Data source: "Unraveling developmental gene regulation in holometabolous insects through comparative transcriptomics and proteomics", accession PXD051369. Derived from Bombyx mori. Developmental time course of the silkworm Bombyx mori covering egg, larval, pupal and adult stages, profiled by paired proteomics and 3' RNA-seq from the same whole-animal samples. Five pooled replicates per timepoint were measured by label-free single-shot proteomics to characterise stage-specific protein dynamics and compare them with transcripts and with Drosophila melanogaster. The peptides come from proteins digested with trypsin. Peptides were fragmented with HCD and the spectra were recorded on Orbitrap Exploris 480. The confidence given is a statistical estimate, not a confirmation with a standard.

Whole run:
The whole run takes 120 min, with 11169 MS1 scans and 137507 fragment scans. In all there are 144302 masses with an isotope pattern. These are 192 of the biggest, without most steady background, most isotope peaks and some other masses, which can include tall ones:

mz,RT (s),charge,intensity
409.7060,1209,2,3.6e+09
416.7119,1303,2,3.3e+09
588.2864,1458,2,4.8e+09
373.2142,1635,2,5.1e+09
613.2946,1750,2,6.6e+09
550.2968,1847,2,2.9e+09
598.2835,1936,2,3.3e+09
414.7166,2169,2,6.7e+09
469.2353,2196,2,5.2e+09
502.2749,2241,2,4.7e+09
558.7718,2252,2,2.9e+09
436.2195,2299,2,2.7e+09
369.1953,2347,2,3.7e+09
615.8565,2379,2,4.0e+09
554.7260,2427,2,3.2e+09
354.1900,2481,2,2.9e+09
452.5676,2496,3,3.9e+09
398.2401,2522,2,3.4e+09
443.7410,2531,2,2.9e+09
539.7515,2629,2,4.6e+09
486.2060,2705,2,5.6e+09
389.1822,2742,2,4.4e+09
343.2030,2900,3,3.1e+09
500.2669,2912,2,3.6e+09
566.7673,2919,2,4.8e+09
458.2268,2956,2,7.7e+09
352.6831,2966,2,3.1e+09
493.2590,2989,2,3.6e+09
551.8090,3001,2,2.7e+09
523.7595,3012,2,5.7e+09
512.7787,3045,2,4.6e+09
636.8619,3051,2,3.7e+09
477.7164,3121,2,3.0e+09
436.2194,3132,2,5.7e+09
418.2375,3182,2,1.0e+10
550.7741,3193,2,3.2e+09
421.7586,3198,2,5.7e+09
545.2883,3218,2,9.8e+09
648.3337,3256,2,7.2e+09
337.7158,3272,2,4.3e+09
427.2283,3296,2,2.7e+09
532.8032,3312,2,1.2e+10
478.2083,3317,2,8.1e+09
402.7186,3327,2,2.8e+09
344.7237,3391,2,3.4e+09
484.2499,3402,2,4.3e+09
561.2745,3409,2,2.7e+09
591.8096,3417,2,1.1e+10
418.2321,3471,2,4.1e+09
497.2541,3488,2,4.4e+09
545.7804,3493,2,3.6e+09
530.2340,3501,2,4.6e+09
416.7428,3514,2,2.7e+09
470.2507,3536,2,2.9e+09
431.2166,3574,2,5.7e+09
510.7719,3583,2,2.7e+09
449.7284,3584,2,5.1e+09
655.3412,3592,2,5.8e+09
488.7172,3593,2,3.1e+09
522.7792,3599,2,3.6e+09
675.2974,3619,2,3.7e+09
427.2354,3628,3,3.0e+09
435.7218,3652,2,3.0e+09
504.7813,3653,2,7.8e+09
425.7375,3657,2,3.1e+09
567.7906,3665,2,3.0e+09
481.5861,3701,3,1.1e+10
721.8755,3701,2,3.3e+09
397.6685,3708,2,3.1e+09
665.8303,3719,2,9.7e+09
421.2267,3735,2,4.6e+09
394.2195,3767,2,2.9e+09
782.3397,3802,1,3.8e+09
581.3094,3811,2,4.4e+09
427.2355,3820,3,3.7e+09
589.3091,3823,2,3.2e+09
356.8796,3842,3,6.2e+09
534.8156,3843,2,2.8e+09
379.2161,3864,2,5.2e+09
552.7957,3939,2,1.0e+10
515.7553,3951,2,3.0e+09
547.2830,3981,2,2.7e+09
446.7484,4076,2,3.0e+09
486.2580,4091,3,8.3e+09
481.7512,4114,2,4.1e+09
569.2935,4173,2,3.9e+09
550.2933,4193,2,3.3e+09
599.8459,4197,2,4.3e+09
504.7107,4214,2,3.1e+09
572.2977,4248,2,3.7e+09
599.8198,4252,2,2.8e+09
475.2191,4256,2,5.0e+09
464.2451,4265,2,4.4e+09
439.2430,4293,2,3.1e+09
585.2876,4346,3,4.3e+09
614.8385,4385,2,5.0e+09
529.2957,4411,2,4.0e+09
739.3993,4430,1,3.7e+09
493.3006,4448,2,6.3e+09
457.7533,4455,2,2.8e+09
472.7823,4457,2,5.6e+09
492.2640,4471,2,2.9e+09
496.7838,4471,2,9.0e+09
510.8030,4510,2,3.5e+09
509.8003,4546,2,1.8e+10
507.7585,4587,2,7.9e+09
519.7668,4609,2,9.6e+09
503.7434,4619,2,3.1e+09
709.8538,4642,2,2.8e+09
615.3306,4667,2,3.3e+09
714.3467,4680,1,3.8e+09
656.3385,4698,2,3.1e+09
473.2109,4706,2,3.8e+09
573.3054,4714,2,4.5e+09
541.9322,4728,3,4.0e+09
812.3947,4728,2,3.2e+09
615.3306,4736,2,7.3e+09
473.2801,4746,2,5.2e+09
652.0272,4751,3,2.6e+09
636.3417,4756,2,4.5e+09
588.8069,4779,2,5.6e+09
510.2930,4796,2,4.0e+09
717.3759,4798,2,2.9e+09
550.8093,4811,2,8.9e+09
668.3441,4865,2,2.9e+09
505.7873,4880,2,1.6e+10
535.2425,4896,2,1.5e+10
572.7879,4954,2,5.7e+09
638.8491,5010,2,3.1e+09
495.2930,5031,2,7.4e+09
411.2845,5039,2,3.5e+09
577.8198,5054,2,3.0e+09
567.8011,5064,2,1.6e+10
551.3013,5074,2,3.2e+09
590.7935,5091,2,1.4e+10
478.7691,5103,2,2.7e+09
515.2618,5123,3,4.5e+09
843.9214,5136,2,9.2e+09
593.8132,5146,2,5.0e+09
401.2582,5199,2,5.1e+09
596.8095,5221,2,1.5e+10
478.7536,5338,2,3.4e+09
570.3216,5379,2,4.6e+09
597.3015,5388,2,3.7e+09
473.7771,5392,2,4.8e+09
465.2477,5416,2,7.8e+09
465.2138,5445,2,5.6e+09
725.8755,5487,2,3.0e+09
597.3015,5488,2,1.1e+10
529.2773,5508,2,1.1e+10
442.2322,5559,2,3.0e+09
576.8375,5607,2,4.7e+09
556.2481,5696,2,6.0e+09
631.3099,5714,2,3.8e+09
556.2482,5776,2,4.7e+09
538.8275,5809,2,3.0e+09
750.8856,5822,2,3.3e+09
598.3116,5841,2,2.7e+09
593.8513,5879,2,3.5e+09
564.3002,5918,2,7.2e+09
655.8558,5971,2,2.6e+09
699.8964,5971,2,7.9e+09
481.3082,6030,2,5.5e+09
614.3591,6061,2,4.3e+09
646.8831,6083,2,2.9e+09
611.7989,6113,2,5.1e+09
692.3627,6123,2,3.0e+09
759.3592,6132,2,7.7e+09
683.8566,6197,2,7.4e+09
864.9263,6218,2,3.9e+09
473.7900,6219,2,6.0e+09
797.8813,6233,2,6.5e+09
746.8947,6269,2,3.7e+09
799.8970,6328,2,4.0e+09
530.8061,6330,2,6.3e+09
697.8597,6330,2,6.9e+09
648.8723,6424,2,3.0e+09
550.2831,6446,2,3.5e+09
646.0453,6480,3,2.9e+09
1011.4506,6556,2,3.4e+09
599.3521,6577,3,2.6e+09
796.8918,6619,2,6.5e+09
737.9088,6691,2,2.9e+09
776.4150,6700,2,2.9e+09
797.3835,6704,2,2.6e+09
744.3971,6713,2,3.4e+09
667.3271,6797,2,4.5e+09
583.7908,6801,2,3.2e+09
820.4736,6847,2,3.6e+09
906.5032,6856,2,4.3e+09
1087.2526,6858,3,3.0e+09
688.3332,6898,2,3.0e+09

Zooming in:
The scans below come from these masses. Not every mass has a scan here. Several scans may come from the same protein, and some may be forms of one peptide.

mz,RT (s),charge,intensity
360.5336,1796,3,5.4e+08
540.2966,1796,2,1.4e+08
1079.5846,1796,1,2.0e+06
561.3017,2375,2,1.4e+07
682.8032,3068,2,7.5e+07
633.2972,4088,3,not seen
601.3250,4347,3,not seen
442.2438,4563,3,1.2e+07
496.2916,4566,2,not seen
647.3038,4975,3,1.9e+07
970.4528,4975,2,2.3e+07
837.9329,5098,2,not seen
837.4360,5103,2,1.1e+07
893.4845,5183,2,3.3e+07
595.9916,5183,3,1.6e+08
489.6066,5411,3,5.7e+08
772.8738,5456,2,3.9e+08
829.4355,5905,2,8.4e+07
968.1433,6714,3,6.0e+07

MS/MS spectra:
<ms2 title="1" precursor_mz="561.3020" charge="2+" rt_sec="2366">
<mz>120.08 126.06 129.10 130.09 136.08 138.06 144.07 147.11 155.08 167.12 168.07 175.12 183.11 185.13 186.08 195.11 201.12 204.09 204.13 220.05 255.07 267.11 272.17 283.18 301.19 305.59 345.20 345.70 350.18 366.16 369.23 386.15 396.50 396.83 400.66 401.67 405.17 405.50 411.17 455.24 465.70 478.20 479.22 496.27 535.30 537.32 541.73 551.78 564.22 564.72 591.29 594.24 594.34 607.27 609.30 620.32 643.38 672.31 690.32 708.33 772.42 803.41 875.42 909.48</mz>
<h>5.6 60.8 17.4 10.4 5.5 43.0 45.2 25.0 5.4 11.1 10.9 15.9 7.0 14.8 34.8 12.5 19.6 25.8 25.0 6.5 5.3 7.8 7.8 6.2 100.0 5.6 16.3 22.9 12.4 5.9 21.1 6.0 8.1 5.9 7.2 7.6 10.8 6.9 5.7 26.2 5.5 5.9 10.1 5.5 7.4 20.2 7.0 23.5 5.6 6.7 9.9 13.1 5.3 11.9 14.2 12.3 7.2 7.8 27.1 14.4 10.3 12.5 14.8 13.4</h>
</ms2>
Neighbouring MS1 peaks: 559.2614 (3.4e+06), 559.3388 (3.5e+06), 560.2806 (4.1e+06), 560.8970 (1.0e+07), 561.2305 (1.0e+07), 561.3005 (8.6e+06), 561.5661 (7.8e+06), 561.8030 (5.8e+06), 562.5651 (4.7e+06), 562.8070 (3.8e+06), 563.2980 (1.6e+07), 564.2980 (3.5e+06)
Fragment assignments: 129.10 is y1-H2O; 130.09 is y1-NH3; 147.11 is y1; 185.13 is a2; 195.11 is b2-H2O; 204.13 is y2; 283.18 is y3-H2O; 301.19 is y3; 350.18 is b3; 455.24 is y9++; 479.22 is b4; 643.38 is y7; 690.32 is b7-H2O; 708.33 is b7; 772.42 is y8; 803.41 is b8-H2O; 909.48 is y9
Shortlist:
  [Acetyl]-AVHEGATIPGK 0.80
From: Farnesoic acid O-methyl transferase domain-containing protein (A0A8R2ALF6), if the peptide is right

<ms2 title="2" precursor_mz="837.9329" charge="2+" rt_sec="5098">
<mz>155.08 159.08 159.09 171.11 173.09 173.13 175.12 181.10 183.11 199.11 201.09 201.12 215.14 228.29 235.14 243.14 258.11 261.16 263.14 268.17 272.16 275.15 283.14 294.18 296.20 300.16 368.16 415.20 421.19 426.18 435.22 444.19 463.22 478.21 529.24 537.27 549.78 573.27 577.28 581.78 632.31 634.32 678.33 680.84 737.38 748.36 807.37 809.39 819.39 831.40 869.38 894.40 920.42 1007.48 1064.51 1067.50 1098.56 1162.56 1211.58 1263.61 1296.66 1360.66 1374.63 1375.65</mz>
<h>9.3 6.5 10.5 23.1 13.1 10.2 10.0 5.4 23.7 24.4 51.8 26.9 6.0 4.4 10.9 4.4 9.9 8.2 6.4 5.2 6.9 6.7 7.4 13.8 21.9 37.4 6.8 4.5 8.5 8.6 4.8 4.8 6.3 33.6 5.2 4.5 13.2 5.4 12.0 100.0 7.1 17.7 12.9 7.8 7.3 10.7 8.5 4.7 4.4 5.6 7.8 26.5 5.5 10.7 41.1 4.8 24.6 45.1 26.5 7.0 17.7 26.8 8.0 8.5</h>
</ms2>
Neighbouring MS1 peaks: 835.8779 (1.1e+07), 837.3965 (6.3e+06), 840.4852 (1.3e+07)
Fragment assignments: 173.13 is a2; 183.11 is b2-H2O; 201.12 is b2; 268.17 is int(PGI); 294.18 is y2; 296.20 is b3-H2O; 415.20 is int(PGIM[Oxidation]); 529.24 is int(PGIM[Oxidation]N); 537.27 is y4; 549.78 is y10-CH4SO++; 573.27 is y10-NH3++; 581.78 is y10++; 632.31 is y11++; 634.32 is y5; 680.84 is y12++; 737.38 is y13++; 748.36 is y6; 831.40 is y7-CH4SO; 1098.56 is y10-CH4SO; 1162.56 is y10; 1263.61 is y11; 1296.66 is y12-CH4SO; 1360.66 is y12
Shortlist:
  VTIPTPGIM[Oxidation]NPNEFK isolated at M+1 0.75
  VTIPTP[Oxidation]GIMNPNEFK isolated at M+1 0.20
Localization is not certain.
From: Farnesoic acid O-methyl transferase domain-containing protein (A0A8R2ALF6)

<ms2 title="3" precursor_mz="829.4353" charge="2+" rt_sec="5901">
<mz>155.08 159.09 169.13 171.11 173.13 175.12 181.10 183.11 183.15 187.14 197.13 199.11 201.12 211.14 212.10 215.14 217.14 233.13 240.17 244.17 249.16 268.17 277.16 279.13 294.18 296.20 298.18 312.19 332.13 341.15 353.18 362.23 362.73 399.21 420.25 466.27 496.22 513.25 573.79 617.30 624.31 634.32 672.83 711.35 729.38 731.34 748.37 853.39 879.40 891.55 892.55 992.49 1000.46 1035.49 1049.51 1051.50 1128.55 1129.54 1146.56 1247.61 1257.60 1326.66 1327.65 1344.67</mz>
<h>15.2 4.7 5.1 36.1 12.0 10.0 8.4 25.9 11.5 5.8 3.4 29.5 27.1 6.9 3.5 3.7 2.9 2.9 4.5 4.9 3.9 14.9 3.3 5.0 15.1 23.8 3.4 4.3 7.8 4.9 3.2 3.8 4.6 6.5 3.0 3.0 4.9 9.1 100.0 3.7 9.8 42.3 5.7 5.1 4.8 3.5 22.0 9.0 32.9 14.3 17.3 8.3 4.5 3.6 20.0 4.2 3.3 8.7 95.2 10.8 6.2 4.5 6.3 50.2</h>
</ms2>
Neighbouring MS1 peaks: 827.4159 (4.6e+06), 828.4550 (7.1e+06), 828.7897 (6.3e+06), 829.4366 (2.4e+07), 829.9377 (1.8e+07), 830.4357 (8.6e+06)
Fragment assignments: 155.08 is int(PG); 171.11 is int(GI); 173.13 is a2; 181.10 is int(PT-H2O); 183.11 is b2-H2O; 183.15 is int(IP-CO); 187.14 is int(TI-CO); 197.13 is int(TI-H2O); 199.11 is int(PT); 201.12 is b2; 211.14 is int(IP); 212.10 is int(NP); 215.14 is int(TI); 268.17 is int(PGI); 277.16 is y2-NH3; 294.18 is y2; 296.20 is b3-H2O; 312.19 is int(TIP); 341.15 is int(PNE); 353.18 is int(PTPG); 399.21 is int(PGIM); 466.27 is int(PTPGI); 513.25 is int(PGIMN); 573.79 is y10++; 617.30 is y5-NH3; 624.31 is y11++; 634.32 is y5; 672.83 is y12++; 729.38 is y13++; 731.34 is y6-NH3; 748.37 is y6; 879.40 is y7; 992.49 is y8; 1049.51 is y9; 1128.55 is y10-H2O; 1129.54 is y10-NH3; 1146.56 is y10; 1247.61 is y11; 1326.66 is y12-H2O; 1327.65 is y12-H2O isotope; 1344.67 is y12
Shortlist:
  VTIPTPGIMNPNEFK 0.99
From: Farnesoic acid O-methyl transferase domain-containing protein (A0A8R2ALF6)

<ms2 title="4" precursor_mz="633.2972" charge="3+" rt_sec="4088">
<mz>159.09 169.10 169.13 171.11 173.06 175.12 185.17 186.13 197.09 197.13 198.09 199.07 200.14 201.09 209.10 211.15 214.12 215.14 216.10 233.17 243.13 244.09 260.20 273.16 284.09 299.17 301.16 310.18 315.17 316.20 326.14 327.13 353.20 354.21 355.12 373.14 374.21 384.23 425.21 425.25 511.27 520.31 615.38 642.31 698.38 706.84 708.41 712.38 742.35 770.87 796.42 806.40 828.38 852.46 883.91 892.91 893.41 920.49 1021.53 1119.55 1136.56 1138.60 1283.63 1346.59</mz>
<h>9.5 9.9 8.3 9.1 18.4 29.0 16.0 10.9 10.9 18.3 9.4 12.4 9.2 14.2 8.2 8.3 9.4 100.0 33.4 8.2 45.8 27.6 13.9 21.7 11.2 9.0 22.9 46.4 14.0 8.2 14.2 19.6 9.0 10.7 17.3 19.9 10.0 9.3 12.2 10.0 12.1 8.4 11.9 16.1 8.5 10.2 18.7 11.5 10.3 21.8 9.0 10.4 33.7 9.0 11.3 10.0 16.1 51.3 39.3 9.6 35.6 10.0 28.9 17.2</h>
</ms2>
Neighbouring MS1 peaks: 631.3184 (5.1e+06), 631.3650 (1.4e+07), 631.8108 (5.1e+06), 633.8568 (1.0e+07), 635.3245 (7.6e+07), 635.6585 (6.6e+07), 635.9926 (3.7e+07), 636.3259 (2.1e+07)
Fragment assignments: 173.06 is int(DG); 201.09 is int(AE); 215.14 is a2; 243.13 is b2; 244.09 is int(DGA); 310.18 is y2; 373.14 is int(EDGA); 511.27 is y8++; 642.31 is y10++; 706.84 is y11++; 708.41 is y5; 742.35 is y12++; 770.87 is y13++; 806.40 is y6-NH3; 828.38 is y14++; 883.91 is y15-H2O++; 892.91 is y15++; 920.49 is y7; 1021.53 is y8; 1119.55 is y9-NH3; 1136.56 is y9; 1283.63 is y10; 1346.59 is b12
Shortlist:
  IEDGAEFDTPDRLEYK 0.99
From: Farnesoic acid O-methyl transferase domain-containing protein (A0A8R2ALF6)

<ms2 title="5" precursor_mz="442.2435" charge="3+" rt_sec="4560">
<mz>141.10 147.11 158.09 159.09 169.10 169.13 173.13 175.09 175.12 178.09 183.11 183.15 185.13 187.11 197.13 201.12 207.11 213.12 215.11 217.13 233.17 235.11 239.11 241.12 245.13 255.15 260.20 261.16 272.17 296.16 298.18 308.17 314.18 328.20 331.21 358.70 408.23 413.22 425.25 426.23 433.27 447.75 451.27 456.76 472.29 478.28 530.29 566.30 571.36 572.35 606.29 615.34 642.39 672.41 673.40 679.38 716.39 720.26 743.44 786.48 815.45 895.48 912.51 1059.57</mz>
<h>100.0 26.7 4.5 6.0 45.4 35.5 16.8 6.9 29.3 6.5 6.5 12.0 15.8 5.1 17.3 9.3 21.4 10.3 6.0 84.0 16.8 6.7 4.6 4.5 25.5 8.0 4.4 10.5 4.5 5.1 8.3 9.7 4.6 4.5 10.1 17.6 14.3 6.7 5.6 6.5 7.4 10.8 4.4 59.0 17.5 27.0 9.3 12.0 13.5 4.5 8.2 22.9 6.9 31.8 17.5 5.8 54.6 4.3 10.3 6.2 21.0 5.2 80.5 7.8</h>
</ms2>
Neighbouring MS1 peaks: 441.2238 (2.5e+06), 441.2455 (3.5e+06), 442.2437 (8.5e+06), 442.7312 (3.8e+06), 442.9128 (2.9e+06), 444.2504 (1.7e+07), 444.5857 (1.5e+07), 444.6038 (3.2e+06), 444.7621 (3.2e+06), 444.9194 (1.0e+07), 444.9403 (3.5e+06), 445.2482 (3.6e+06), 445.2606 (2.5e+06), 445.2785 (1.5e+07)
Fragment assignments: 141.10 is a2; 158.09 is y1-NH3; 169.10 is b2; 169.13 is int(PV-CO); 173.13 is int(VT-CO); 175.12 is y1; 183.11 is int(VT-H2O); 197.13 is int(PV); 201.12 is int(VT); 217.13 is int(PF-CO); 239.11 is int(TH); 245.13 is int(PF); 298.18 is int(PVT); 308.17 is y5++; 331.21 is y3; 358.70 is y6++; 408.23 is y7++; 413.22 is b4; 447.75 is y8-H2O++; 456.76 is y8++; 478.28 is y4; 530.29 is y9++; 615.34 is y5; 716.39 is y6; 815.45 is y7; 895.48 is y8-NH3; 912.51 is y8; 1059.57 is y9
Shortlist:
  PAPFPVTHFGVR 0.99
From: Farnesoic acid O-methyl transferase domain-containing protein (A0A8R2ALF6)

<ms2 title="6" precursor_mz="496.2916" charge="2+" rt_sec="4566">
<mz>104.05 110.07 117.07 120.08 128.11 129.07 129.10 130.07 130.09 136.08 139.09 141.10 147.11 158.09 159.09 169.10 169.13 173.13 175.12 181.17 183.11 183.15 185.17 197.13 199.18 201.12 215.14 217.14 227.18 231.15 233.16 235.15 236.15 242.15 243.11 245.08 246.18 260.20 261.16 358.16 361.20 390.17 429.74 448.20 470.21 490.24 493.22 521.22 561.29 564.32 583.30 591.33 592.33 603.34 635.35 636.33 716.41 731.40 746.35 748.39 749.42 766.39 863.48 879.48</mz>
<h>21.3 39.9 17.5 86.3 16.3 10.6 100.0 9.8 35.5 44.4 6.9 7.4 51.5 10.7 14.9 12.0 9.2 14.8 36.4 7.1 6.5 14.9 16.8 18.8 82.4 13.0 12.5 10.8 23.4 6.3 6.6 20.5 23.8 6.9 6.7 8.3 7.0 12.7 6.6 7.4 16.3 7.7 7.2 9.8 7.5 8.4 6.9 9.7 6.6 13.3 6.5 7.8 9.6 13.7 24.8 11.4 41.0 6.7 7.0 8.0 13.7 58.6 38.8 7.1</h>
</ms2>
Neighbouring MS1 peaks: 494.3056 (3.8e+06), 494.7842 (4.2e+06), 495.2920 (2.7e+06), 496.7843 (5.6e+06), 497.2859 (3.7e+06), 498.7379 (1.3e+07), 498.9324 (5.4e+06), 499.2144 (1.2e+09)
Fragment assignments: 120.08 is imm. F; 158.09 is y1-NH3; 159.09 is imm. W; 175.12 is y1; 361.20 is y2; 490.24 is y3; 716.41 is y5; 863.48 is y6
Shortlist:
  KFLIEWR 0.95
From: Farnesoic acid O-methyl transferase domain-containing protein (A0A8R2ALF6)
Likely interfering peptide: LIMAGNFVK (2+), giving 147.11 is y1; 227.18 is b2; 246.18 is y2; 564.32 is y5; 635.35 is y6; 766.39 is y7; 879.48 is y8

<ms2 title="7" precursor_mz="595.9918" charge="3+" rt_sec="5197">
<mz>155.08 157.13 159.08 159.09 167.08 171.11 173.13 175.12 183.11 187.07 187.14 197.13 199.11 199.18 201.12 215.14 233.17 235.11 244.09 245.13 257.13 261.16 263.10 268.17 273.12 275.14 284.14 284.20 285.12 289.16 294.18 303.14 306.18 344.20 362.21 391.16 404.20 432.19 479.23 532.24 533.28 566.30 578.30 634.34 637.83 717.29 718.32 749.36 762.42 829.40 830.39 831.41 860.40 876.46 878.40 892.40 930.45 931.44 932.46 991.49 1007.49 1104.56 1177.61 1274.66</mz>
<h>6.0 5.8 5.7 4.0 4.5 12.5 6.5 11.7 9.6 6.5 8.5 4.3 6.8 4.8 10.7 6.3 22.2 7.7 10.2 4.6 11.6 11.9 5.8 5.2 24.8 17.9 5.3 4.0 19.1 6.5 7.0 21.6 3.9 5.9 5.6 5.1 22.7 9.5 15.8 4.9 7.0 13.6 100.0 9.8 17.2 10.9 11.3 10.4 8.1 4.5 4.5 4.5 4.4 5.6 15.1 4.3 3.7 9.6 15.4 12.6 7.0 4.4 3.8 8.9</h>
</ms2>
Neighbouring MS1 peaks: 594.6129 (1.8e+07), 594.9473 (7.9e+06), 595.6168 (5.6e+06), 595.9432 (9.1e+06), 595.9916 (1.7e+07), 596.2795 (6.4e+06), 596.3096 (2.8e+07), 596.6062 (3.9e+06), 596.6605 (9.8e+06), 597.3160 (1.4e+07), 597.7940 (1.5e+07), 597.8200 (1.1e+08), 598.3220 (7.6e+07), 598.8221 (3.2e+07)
Compared with scan 3, the neutral mass is about 128.10 Da heavier. The peaks in common include that scan's b2. Shifted by that mass: scan 3's y5 to 762.42 (y6 here), y6 to 876.46 (y7 here), y7 to 1007.49 (y8 here), y9 to 1177.61 (y10 here), y10 to 1274.66 (y11 here).
Fragment assignments: 173.13 is a2; 183.11 is b2-H2O; 201.12 is b2; 637.83 is y11++; 762.42 is y6; 876.46 is y7; 1007.49 is y8; 1177.61 is y10; 1274.66 is y11
Shortlist:
  VTIPTPGIMNPNEFKK 0.90
From: Farnesoic acid O-methyl transferase domain-containing protein (A0A8R2ALF6)

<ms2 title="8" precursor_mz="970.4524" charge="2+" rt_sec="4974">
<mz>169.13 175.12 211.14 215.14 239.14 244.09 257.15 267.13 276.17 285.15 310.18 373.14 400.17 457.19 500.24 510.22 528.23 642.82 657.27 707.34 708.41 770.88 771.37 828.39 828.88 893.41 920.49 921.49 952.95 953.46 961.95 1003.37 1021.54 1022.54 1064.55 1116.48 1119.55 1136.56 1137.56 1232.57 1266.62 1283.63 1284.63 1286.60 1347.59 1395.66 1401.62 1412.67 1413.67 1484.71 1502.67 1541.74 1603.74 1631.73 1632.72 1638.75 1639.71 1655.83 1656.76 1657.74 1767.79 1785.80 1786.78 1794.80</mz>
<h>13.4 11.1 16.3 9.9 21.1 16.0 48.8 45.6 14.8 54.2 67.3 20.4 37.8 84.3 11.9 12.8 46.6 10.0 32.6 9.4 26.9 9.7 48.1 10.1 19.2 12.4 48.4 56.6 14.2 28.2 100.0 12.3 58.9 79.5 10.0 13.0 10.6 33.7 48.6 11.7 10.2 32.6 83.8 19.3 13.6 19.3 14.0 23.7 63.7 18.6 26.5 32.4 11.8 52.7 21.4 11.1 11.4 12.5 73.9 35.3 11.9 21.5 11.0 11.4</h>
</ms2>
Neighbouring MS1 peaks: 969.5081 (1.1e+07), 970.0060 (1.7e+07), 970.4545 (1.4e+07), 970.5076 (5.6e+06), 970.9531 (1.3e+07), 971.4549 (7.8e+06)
Compared with scan 4, the neutral mass is about 42.02 Da heavier. The peaks in common include that scan's y2, y5, y7, y8, y9, y10, y13++ and y14++.
Fragment assignments: 244.09 is int(DGA); 257.15 is a2; 267.13 is b2-H2O; 285.15 is b2; 310.18 is y2; 373.14 is int(EDGA); 400.17 is b3; 457.19 is b4; 500.24 is a5; 510.22 is b5-H2O; 528.23 is b5; 657.27 is b6; 708.41 is y5; 770.88 is y13++; 828.39 is y14++; 920.49 is y7; 921.49 is y7 isotope; 961.95 is prec-NH3++; 1021.54 is y8; 1119.55 is y9-NH3; 1136.56 is y9; 1283.63 is y10; 1395.66 is y11-NH3; 1412.67 is y11; 1638.75 is y14-NH3; 1767.79 is y15-NH3
Shortlist:
  [Acetyl]-IEDGAEFDTPDRLEYK 0.90
From: Farnesoic acid O-methyl transferase domain-containing protein (A0A8R2ALF6)

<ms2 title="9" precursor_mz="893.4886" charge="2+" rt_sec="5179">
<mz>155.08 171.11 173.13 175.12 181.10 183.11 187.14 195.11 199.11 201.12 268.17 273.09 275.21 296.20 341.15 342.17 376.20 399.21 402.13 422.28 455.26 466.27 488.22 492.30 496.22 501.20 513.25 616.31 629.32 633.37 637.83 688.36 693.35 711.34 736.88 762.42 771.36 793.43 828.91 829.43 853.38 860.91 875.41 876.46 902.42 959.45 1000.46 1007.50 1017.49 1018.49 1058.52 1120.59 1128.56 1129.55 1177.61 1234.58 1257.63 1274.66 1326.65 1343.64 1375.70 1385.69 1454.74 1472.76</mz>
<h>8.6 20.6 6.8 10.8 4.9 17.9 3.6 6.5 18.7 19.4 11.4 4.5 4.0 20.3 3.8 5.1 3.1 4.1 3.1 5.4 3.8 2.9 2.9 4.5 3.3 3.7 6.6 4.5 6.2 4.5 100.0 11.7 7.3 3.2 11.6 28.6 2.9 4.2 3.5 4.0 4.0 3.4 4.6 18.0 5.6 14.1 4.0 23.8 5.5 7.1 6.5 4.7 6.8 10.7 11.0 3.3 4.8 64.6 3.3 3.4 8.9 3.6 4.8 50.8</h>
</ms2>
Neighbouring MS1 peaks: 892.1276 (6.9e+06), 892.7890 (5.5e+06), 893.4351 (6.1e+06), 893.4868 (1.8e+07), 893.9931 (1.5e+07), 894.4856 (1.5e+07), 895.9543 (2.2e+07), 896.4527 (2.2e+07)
The same neutral mass as scan 7, at another charge and at about the same time. Shared peaks include scan 7's b2, y6, y7, y8, y10, y11 and y11++.
Fragment assignments: 155.08 is int(PG); 171.11 is int(GI); 173.13 is a2; 181.10 is int(PT-H2O); 183.11 is b2-H2O; 199.11 is int(PT); 201.12 is b2; 268.17 is int(PGI); 275.21 is y2; 296.20 is b3-H2O; 341.15 is int(PNE); 399.21 is int(PGIM); 422.28 is y3; 466.27 is int(PTPGI); 488.22 is int(PNEF); 513.25 is int(PGIMN); 616.31 is int(PNEFK); 629.32 is y11-NH3++; 637.83 is y11++; 688.36 is y12++; 736.88 is y13++; 762.42 is y6; 793.43 is y14++; 876.46 is y7; 1007.50 is y8; 1120.59 is y9; 1177.61 is y10; 1257.63 is y11-NH3; 1274.66 is y11; 1375.70 is y12; 1454.74 is y13-H2O; 1472.76 is y13
Shortlist:
  VTIPTPGIMNPNEFKK 0.90
From: Farnesoic acid O-methyl transferase domain-containing protein (A0A8R2ALF6)

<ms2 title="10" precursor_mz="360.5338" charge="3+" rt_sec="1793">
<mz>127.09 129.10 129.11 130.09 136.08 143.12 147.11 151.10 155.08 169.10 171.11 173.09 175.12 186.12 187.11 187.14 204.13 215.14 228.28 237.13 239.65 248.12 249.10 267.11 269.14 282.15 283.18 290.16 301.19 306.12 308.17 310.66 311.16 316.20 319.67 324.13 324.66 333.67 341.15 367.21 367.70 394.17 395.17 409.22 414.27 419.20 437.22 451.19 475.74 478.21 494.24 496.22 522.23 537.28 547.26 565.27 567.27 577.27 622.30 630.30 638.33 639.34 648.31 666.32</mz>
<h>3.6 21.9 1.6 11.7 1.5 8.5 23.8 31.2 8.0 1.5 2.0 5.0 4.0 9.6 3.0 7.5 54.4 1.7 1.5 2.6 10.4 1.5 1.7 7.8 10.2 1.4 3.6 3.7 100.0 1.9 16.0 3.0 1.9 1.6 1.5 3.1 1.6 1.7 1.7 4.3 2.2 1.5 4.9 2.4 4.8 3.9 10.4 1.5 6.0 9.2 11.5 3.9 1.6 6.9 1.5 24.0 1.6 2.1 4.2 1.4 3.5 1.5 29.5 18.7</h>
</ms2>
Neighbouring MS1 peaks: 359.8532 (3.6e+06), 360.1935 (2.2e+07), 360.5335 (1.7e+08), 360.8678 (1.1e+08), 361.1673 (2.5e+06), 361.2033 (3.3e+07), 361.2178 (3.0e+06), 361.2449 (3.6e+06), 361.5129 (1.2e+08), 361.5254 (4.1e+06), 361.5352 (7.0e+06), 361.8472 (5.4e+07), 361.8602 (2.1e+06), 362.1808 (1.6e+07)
Fragment assignments: 127.09 is int(PG-CO); 129.10 is y1-H2O; 130.09 is y1-NH3; 143.12 is a2; 147.11 is y1; 151.10 is y3++; 155.08 is int(PG); 171.11 is b2; 173.09 is int(AT); 186.12 is y2-H2O; 187.11 is y2-NH3; 187.14 is int(TI-CO); 204.13 is y2; 215.14 is int(TI); 237.13 is int(VH); 249.10 is int(HE-H2O); 267.11 is int(HE); 283.18 is y3-H2O; 290.16 is b3-H2O; 301.19 is y3; 306.12 is int(HEG-H2O); 308.17 is b3; 324.13 is int(HEG); 324.66 is b7-H2O++; 333.67 is b7++; 395.17 is int(HEGA); 409.22 is a4; 414.27 is y4; 437.22 is b4; 494.24 is b5; 537.28 is a6; 547.26 is b6-H2O; 565.27 is b6; 638.33 is a7; 648.31 is b7-H2O; 666.32 is b7
Shortlist:
  AVHEGATIPGK 0.99
From: Farnesoic acid O-methyl transferase domain-containing protein (A0A8R2ALF6)

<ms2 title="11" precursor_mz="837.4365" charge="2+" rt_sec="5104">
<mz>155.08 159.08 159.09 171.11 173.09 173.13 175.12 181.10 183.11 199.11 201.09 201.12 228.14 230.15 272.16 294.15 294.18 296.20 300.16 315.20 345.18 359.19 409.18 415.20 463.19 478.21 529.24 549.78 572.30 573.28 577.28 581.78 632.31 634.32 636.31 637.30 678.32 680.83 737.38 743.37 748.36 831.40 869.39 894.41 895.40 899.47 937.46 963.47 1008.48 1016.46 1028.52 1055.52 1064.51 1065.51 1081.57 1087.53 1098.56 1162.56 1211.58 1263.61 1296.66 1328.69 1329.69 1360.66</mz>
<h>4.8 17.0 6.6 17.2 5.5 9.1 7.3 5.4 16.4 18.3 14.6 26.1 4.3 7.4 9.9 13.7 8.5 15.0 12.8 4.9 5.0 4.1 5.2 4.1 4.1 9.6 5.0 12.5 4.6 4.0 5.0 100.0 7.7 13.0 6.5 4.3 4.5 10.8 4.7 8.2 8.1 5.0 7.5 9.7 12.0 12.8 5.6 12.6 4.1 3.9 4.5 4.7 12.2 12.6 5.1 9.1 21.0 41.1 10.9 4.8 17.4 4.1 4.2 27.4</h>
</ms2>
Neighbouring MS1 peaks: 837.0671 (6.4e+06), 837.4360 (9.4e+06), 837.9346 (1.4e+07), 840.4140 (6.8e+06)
Relative to scan 3, this peptide measures about 16.00 Da heavier. Shared peaks include that scan's b2, y2, y5 and y6. Shifted by that mass, divided by the ion's charge: scan 3's y7 to 895.40, y8 to 1008.48, y9 to 1065.51, y10 to 1162.56, y10++ to 581.78.
Fragment assignments: 155.08 is int(PG); 171.11 is int(GI); 173.13 is a2; 181.10 is int(PT-H2O); 183.11 is b2-H2O; 199.11 is int(PT); 201.12 is b2; 294.18 is y2; 296.20 is b3-H2O; 415.20 is int(PGIM[Oxidation]); 529.24 is int(PGIM[Oxidation]N); 549.78 is y10-CH4SO++; 581.78 is y10++; 632.31 is y11++; 634.32 is y5; 680.83 is y12++; 737.38 is y13++; 748.36 is y6; 831.40 is y7-CH4SO; 895.40 is y7; 1008.48 is y8; 1065.51 is y9; 1098.56 is y10-CH4SO; 1162.56 is y10; 1263.61 is y11; 1296.66 is y12-CH4SO; 1360.66 is y12
Shortlist:
  VTIPTPGIM[Oxidation]NPNEFK 0.99
From: Farnesoic acid O-methyl transferase domain-containing protein (A0A8R2ALF6)

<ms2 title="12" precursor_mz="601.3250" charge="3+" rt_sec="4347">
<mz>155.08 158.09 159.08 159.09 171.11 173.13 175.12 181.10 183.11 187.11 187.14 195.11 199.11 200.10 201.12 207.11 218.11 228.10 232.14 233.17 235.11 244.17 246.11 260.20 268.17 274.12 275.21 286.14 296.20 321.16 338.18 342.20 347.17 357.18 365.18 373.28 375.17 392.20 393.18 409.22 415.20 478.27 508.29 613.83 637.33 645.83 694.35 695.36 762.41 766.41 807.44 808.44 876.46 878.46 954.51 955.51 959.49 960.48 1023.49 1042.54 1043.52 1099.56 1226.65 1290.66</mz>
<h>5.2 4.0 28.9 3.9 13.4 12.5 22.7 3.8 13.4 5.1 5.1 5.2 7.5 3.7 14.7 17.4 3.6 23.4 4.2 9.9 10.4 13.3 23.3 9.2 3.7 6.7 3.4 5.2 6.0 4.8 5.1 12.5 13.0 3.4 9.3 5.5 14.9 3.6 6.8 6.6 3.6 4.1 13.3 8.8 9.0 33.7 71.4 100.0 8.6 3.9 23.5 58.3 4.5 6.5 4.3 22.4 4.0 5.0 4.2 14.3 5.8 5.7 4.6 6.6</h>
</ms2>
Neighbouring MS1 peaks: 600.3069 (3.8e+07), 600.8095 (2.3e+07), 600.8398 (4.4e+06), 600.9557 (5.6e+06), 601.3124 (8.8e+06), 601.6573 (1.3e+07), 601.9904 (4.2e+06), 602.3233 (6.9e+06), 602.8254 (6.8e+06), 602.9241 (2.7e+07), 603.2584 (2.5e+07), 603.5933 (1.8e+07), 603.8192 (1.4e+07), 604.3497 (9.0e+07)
Against scan 9, the neutral mass is about 15.99 Da heavier. Shared peaks include scan 9's b2, y2, y6 and y7. Shifted by that mass, divided by the ion's charge: scan 9's y8 to 1023.49, y11 to 1290.66, y11++ to 645.83.
Fragment assignments: 173.13 is a2; 183.11 is b2-H2O; 201.12 is b2; 275.21 is y2; 296.20 is b3-H2O; 613.83 is y11-CH4SO++; 645.83 is y11++; 762.41 is y6; 876.46 is y7; 1023.49 is y8; 1226.65 is y11-CH4SO; 1290.66 is y11
Shortlist:
  VTIPTPGIM[Oxidation]NPNEFKK 0.90
From: Farnesoic acid O-methyl transferase domain-containing protein (A0A8R2ALF6)
Likely interfering peptide: TGSFIGEVAYR (2+), giving 159.08 is b2; 175.12 is y1; 246.11 is b3; 338.18 is y2; 393.18 is b4; 409.22 is y3; 508.29 is y4; 637.33 is y5; 694.35 is y6; 807.44 is y7; 954.51 is y8

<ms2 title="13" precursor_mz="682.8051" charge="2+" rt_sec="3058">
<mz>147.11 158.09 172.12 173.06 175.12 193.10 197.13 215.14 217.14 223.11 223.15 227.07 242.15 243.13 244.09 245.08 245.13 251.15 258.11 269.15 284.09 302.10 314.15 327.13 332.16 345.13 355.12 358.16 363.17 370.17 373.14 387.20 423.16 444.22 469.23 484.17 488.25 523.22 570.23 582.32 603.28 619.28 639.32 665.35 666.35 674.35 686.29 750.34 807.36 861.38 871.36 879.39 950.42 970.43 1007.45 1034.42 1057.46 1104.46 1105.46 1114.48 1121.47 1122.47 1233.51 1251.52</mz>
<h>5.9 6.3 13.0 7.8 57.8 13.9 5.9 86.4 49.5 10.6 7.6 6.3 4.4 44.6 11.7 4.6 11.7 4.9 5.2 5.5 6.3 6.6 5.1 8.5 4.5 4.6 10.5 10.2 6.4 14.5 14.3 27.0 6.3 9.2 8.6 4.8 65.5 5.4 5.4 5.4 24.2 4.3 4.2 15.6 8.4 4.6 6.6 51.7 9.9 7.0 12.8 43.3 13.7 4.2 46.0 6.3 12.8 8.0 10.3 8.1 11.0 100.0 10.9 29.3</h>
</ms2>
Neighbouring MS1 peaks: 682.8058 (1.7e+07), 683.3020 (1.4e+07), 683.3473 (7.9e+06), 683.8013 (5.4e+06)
Against scan 4, the neutral mass is about 533.27 Da lighter. Recurring here: scan 4's b2. Shifted by that mass: scan 4's y8 to 488.25 (y4 here), y9 to 603.28 (y5 here), y10 to 750.34 (y6 here).
Fragment assignments: 158.09 is y1-NH3; 173.06 is int(DG); 175.12 is y1; 215.14 is a2; 227.07 is int(ED-H2O); 243.13 is b2; 244.09 is int(DGA); 245.08 is int(ED); 258.11 is int(GAE); 284.09 is int(EDG-H2O); 302.10 is int(EDG); 358.16 is b3; 370.17 is y3-NH3; 373.14 is int(EDGA); 387.20 is y3; 488.25 is y4; 603.28 is y5; 750.34 is y6; 861.38 is y7-H2O; 879.39 is y7; 950.42 is y8; 1007.45 is y9; 1057.46 is b10-H2O; 1104.46 is y10-H2O; 1105.46 is y10-H2O isotope; 1122.47 is y10; 1233.51 is y11-H2O; 1251.52 is y11
Shortlist:
  IEDGAEFDTPDR 0.99
From: Farnesoic acid O-methyl transferase domain-containing protein (A0A8R2ALF6)
Likely interfering peptide: MLSYGQYNM[Oxidation]DK (2+), giving 147.11 is y1; 245.13 is b2; 332.16 is b3; 523.22 is y4; 686.29 is y5; 871.36 is y7; 1034.42 is y8; 1121.47 is y9

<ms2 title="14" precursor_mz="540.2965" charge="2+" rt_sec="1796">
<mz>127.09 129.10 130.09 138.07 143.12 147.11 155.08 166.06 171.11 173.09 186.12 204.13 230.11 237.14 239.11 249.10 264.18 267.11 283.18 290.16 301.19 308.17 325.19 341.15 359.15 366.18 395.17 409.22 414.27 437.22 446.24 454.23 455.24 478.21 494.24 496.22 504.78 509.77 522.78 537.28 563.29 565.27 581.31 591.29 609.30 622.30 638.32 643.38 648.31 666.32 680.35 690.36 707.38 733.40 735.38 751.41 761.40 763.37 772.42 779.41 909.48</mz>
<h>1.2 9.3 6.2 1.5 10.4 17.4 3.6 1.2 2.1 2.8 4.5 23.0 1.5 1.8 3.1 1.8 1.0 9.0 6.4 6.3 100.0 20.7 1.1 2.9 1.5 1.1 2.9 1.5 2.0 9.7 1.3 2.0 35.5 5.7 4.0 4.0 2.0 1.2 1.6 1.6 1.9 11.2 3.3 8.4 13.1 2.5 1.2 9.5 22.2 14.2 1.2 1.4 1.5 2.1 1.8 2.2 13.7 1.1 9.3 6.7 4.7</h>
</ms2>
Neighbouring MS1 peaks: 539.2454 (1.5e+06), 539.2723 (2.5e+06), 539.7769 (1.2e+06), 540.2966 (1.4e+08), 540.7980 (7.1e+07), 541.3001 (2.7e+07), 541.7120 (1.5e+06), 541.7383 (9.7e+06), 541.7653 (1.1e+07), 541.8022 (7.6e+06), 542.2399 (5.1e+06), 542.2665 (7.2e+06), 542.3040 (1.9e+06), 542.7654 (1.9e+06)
Same neutral mass as scan 10, in a different charge state and at about the same time. The peaks in common include scan 10's b4, b5, b6, b7, y1, y2, y3 and y4.
Fragment assignments: 127.09 is int(PG-CO); 129.10 is y1-H2O; 130.09 is y1-NH3; 143.12 is a2; 147.11 is y1; 155.08 is int(PG); 171.11 is b2; 173.09 is int(AT); 186.12 is y2-H2O; 204.13 is y2; 230.11 is int(GAT); 237.14 is int(VH); 239.11 is int(HE-CO); 249.10 is int(HE-H2O); 267.11 is int(HE); 283.18 is y3-H2O; 290.16 is b3-H2O; 301.19 is y3; 308.17 is b3; 359.15 is int(EGAT); 366.18 is int(VHE); 395.17 is int(HEGA); 409.22 is a4; 414.27 is y4; 437.22 is b4; 446.24 is y9-H2O++; 455.24 is y9++; 494.24 is b5; 504.78 is y10++; 537.28 is a6; 565.27 is b6; 638.32 is a7; 643.38 is y7; 648.31 is b7-H2O; 666.32 is b7; 751.41 is a8; 761.40 is b8-H2O; 772.42 is y8; 779.41 is b8; 909.48 is y9
Shortlist:
  AVHEGATIPGK 0.99
From: Farnesoic acid O-methyl transferase domain-containing protein (A0A8R2ALF6)

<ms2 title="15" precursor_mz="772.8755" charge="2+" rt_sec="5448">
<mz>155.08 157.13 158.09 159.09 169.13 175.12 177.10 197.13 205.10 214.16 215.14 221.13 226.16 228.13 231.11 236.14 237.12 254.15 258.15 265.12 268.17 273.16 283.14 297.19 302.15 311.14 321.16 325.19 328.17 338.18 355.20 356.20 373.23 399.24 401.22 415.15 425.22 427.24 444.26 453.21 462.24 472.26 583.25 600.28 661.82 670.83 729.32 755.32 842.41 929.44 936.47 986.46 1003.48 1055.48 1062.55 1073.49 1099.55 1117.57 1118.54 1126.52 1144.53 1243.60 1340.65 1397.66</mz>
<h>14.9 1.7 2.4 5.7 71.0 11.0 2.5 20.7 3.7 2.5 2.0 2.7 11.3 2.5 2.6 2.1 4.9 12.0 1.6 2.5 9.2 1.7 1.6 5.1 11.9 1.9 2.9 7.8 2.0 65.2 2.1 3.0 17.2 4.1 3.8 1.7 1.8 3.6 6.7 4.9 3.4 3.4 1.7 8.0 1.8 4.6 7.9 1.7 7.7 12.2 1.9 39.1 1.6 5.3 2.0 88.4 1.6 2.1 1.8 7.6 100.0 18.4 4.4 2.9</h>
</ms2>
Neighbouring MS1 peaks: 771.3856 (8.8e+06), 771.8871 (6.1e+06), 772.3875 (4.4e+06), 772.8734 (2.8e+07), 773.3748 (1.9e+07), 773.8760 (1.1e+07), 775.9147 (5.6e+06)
Fragment assignments: 155.08 is int(GP); 158.09 is y1-NH3; 169.13 is int(PV-CO); 175.12 is y1; 177.10 is a2; 197.13 is int(PV); 205.10 is b2; 254.15 is int(GPV); 258.15 is int(VAS); 268.17 is int(PVA); 302.15 is b3; 321.16 is y2-NH3; 325.19 is int(GPVA); 338.18 is y2; 355.20 is int(PVAS); 373.23 is a4; 401.22 is b4; 444.26 is a5; 453.21 is y3; 472.26 is b5; 583.25 is y4-NH3; 600.28 is y4; 661.82 is y12-H2O++; 670.83 is y12++; 729.32 is y5; 842.41 is y6; 929.44 is y7; 986.46 is y8; 1055.48 is y9-H2O; 1073.49 is y9; 1126.52 is y10-H2O; 1144.53 is y10; 1243.60 is y11; 1340.65 is y12; 1397.66 is y13
Shortlist:
  FGPVASGSLEFDYR 0.99
From: Farnesoic acid O-methyl transferase domain-containing protein (A0A8R2ALF6)

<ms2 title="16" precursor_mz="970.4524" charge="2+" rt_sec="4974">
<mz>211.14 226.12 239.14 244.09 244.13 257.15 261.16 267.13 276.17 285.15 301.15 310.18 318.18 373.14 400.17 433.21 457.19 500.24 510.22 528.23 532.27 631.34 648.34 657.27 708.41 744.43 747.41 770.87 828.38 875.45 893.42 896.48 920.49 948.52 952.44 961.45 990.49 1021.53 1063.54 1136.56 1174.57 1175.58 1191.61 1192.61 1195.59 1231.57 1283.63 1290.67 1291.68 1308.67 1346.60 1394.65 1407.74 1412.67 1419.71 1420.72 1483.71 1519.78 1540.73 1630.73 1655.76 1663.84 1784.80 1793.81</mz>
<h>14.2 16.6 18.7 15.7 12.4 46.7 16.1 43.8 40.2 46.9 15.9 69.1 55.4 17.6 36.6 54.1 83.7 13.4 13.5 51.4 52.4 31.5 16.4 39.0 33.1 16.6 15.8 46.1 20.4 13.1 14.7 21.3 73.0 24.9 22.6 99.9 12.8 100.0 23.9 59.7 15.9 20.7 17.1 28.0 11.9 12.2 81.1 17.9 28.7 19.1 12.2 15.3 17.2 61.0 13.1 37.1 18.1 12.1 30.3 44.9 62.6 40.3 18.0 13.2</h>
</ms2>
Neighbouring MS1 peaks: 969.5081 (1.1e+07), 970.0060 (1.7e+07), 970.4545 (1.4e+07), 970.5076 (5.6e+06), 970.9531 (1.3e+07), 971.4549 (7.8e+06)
Same precursor as scan 8 and at about the same time. Recurring here: that scan's y5, y7, y8, y9, y10, y11, y13++ and y14++.
Fragment assignments: 244.09 is int(DGA); 257.15 is a2; 267.13 is b2-H2O; 285.15 is b2; 310.18 is y2; 373.14 is int(EDGA); 400.17 is b3; 457.19 is b4; 500.24 is a5; 510.22 is b5-H2O; 528.23 is b5; 657.27 is b6; 708.41 is y5; 770.87 is y13++; 828.38 is y14++; 920.49 is y7; 961.45 is prec-H2O++; 1021.53 is y8; 1136.56 is y9; 1283.63 is y10; 1394.65 is y11-H2O; 1412.67 is y11; 1483.71 is y12; 1540.73 is y13; 1630.73 is b14; 1655.76 is y14; 1784.80 is y15; 1793.81 is b15
Shortlist:
  [Acetyl]-IEDGAEFDTPDRLEYK 0.90
From: Farnesoic acid O-methyl transferase domain-containing protein (A0A8R2ALF6)

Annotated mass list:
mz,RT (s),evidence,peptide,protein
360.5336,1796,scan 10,AVHEGATIPGK,Farnesoic acid O-methyl transferase domain-containing protein (A0A8R2ALF6)
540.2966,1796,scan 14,AVHEGATIPGK,Farnesoic acid O-methyl transferase domain-containing protein (A0A8R2ALF6)
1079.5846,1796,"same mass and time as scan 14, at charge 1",AVHEGATIPGK,Farnesoic acid O-methyl transferase domain-containing protein (A0A8R2ALF6)
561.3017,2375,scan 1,[Acetyl]-AVHEGATIPGK (uncertain),"Farnesoic acid O-methyl transferase domain-containing protein (A0A8R2ALF6), if the peptide is right"
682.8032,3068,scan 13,IEDGAEFDTPDR,Farnesoic acid O-methyl transferase domain-containing protein (A0A8R2ALF6)
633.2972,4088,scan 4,IEDGAEFDTPDRLEYK,Farnesoic acid O-methyl transferase domain-containing protein (A0A8R2ALF6)
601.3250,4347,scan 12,VTIPTPGIM[Oxidation]NPNEFKK,Farnesoic acid O-methyl transferase domain-containing protein (A0A8R2ALF6)
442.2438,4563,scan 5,PAPFPVTHFGVR,Farnesoic acid O-methyl transferase domain-containing protein (A0A8R2ALF6)
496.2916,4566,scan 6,KFLIEWR,Farnesoic acid O-methyl transferase domain-containing protein (A0A8R2ALF6)
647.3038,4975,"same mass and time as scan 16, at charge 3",[Acetyl]-IEDGAEFDTPDRLEYK,Farnesoic acid O-methyl transferase domain-containing protein (A0A8R2ALF6)
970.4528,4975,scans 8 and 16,[Acetyl]-IEDGAEFDTPDRLEYK,Farnesoic acid O-methyl transferase domain-containing protein (A0A8R2ALF6)
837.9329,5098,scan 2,VTIPTPGIM[Oxidation]NPNEFK isolated at M+1 (site uncertain),Farnesoic acid O-methyl transferase domain-containing protein (A0A8R2ALF6)
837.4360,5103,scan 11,VTIPTPGIM[Oxidation]NPNEFK,Farnesoic acid O-methyl transferase domain-containing protein (A0A8R2ALF6)
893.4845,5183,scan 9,VTIPTPGIMNPNEFKK,Farnesoic acid O-methyl transferase domain-containing protein (A0A8R2ALF6)
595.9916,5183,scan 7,VTIPTPGIMNPNEFKK,Farnesoic acid O-methyl transferase domain-containing protein (A0A8R2ALF6)
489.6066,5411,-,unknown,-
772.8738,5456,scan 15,FGPVASGSLEFDYR,Farnesoic acid O-methyl transferase domain-containing protein (A0A8R2ALF6)
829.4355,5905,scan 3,VTIPTPGIMNPNEFK,Farnesoic acid O-methyl transferase domain-containing protein (A0A8R2ALF6)
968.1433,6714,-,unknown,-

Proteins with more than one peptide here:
- Scans 2, 3, 4, 5, 6, 7, 8, 9, 10, 11, 12, 13, 14, 15 and 16: 8 peptides of Farnesoic acid O-methyl transferase domain-containing protein (A0A8R2ALF6). These scans cover residues 138-167, 211-232, 253-264 and 350-360 of its 458 residues. Scan 1 may belong here too.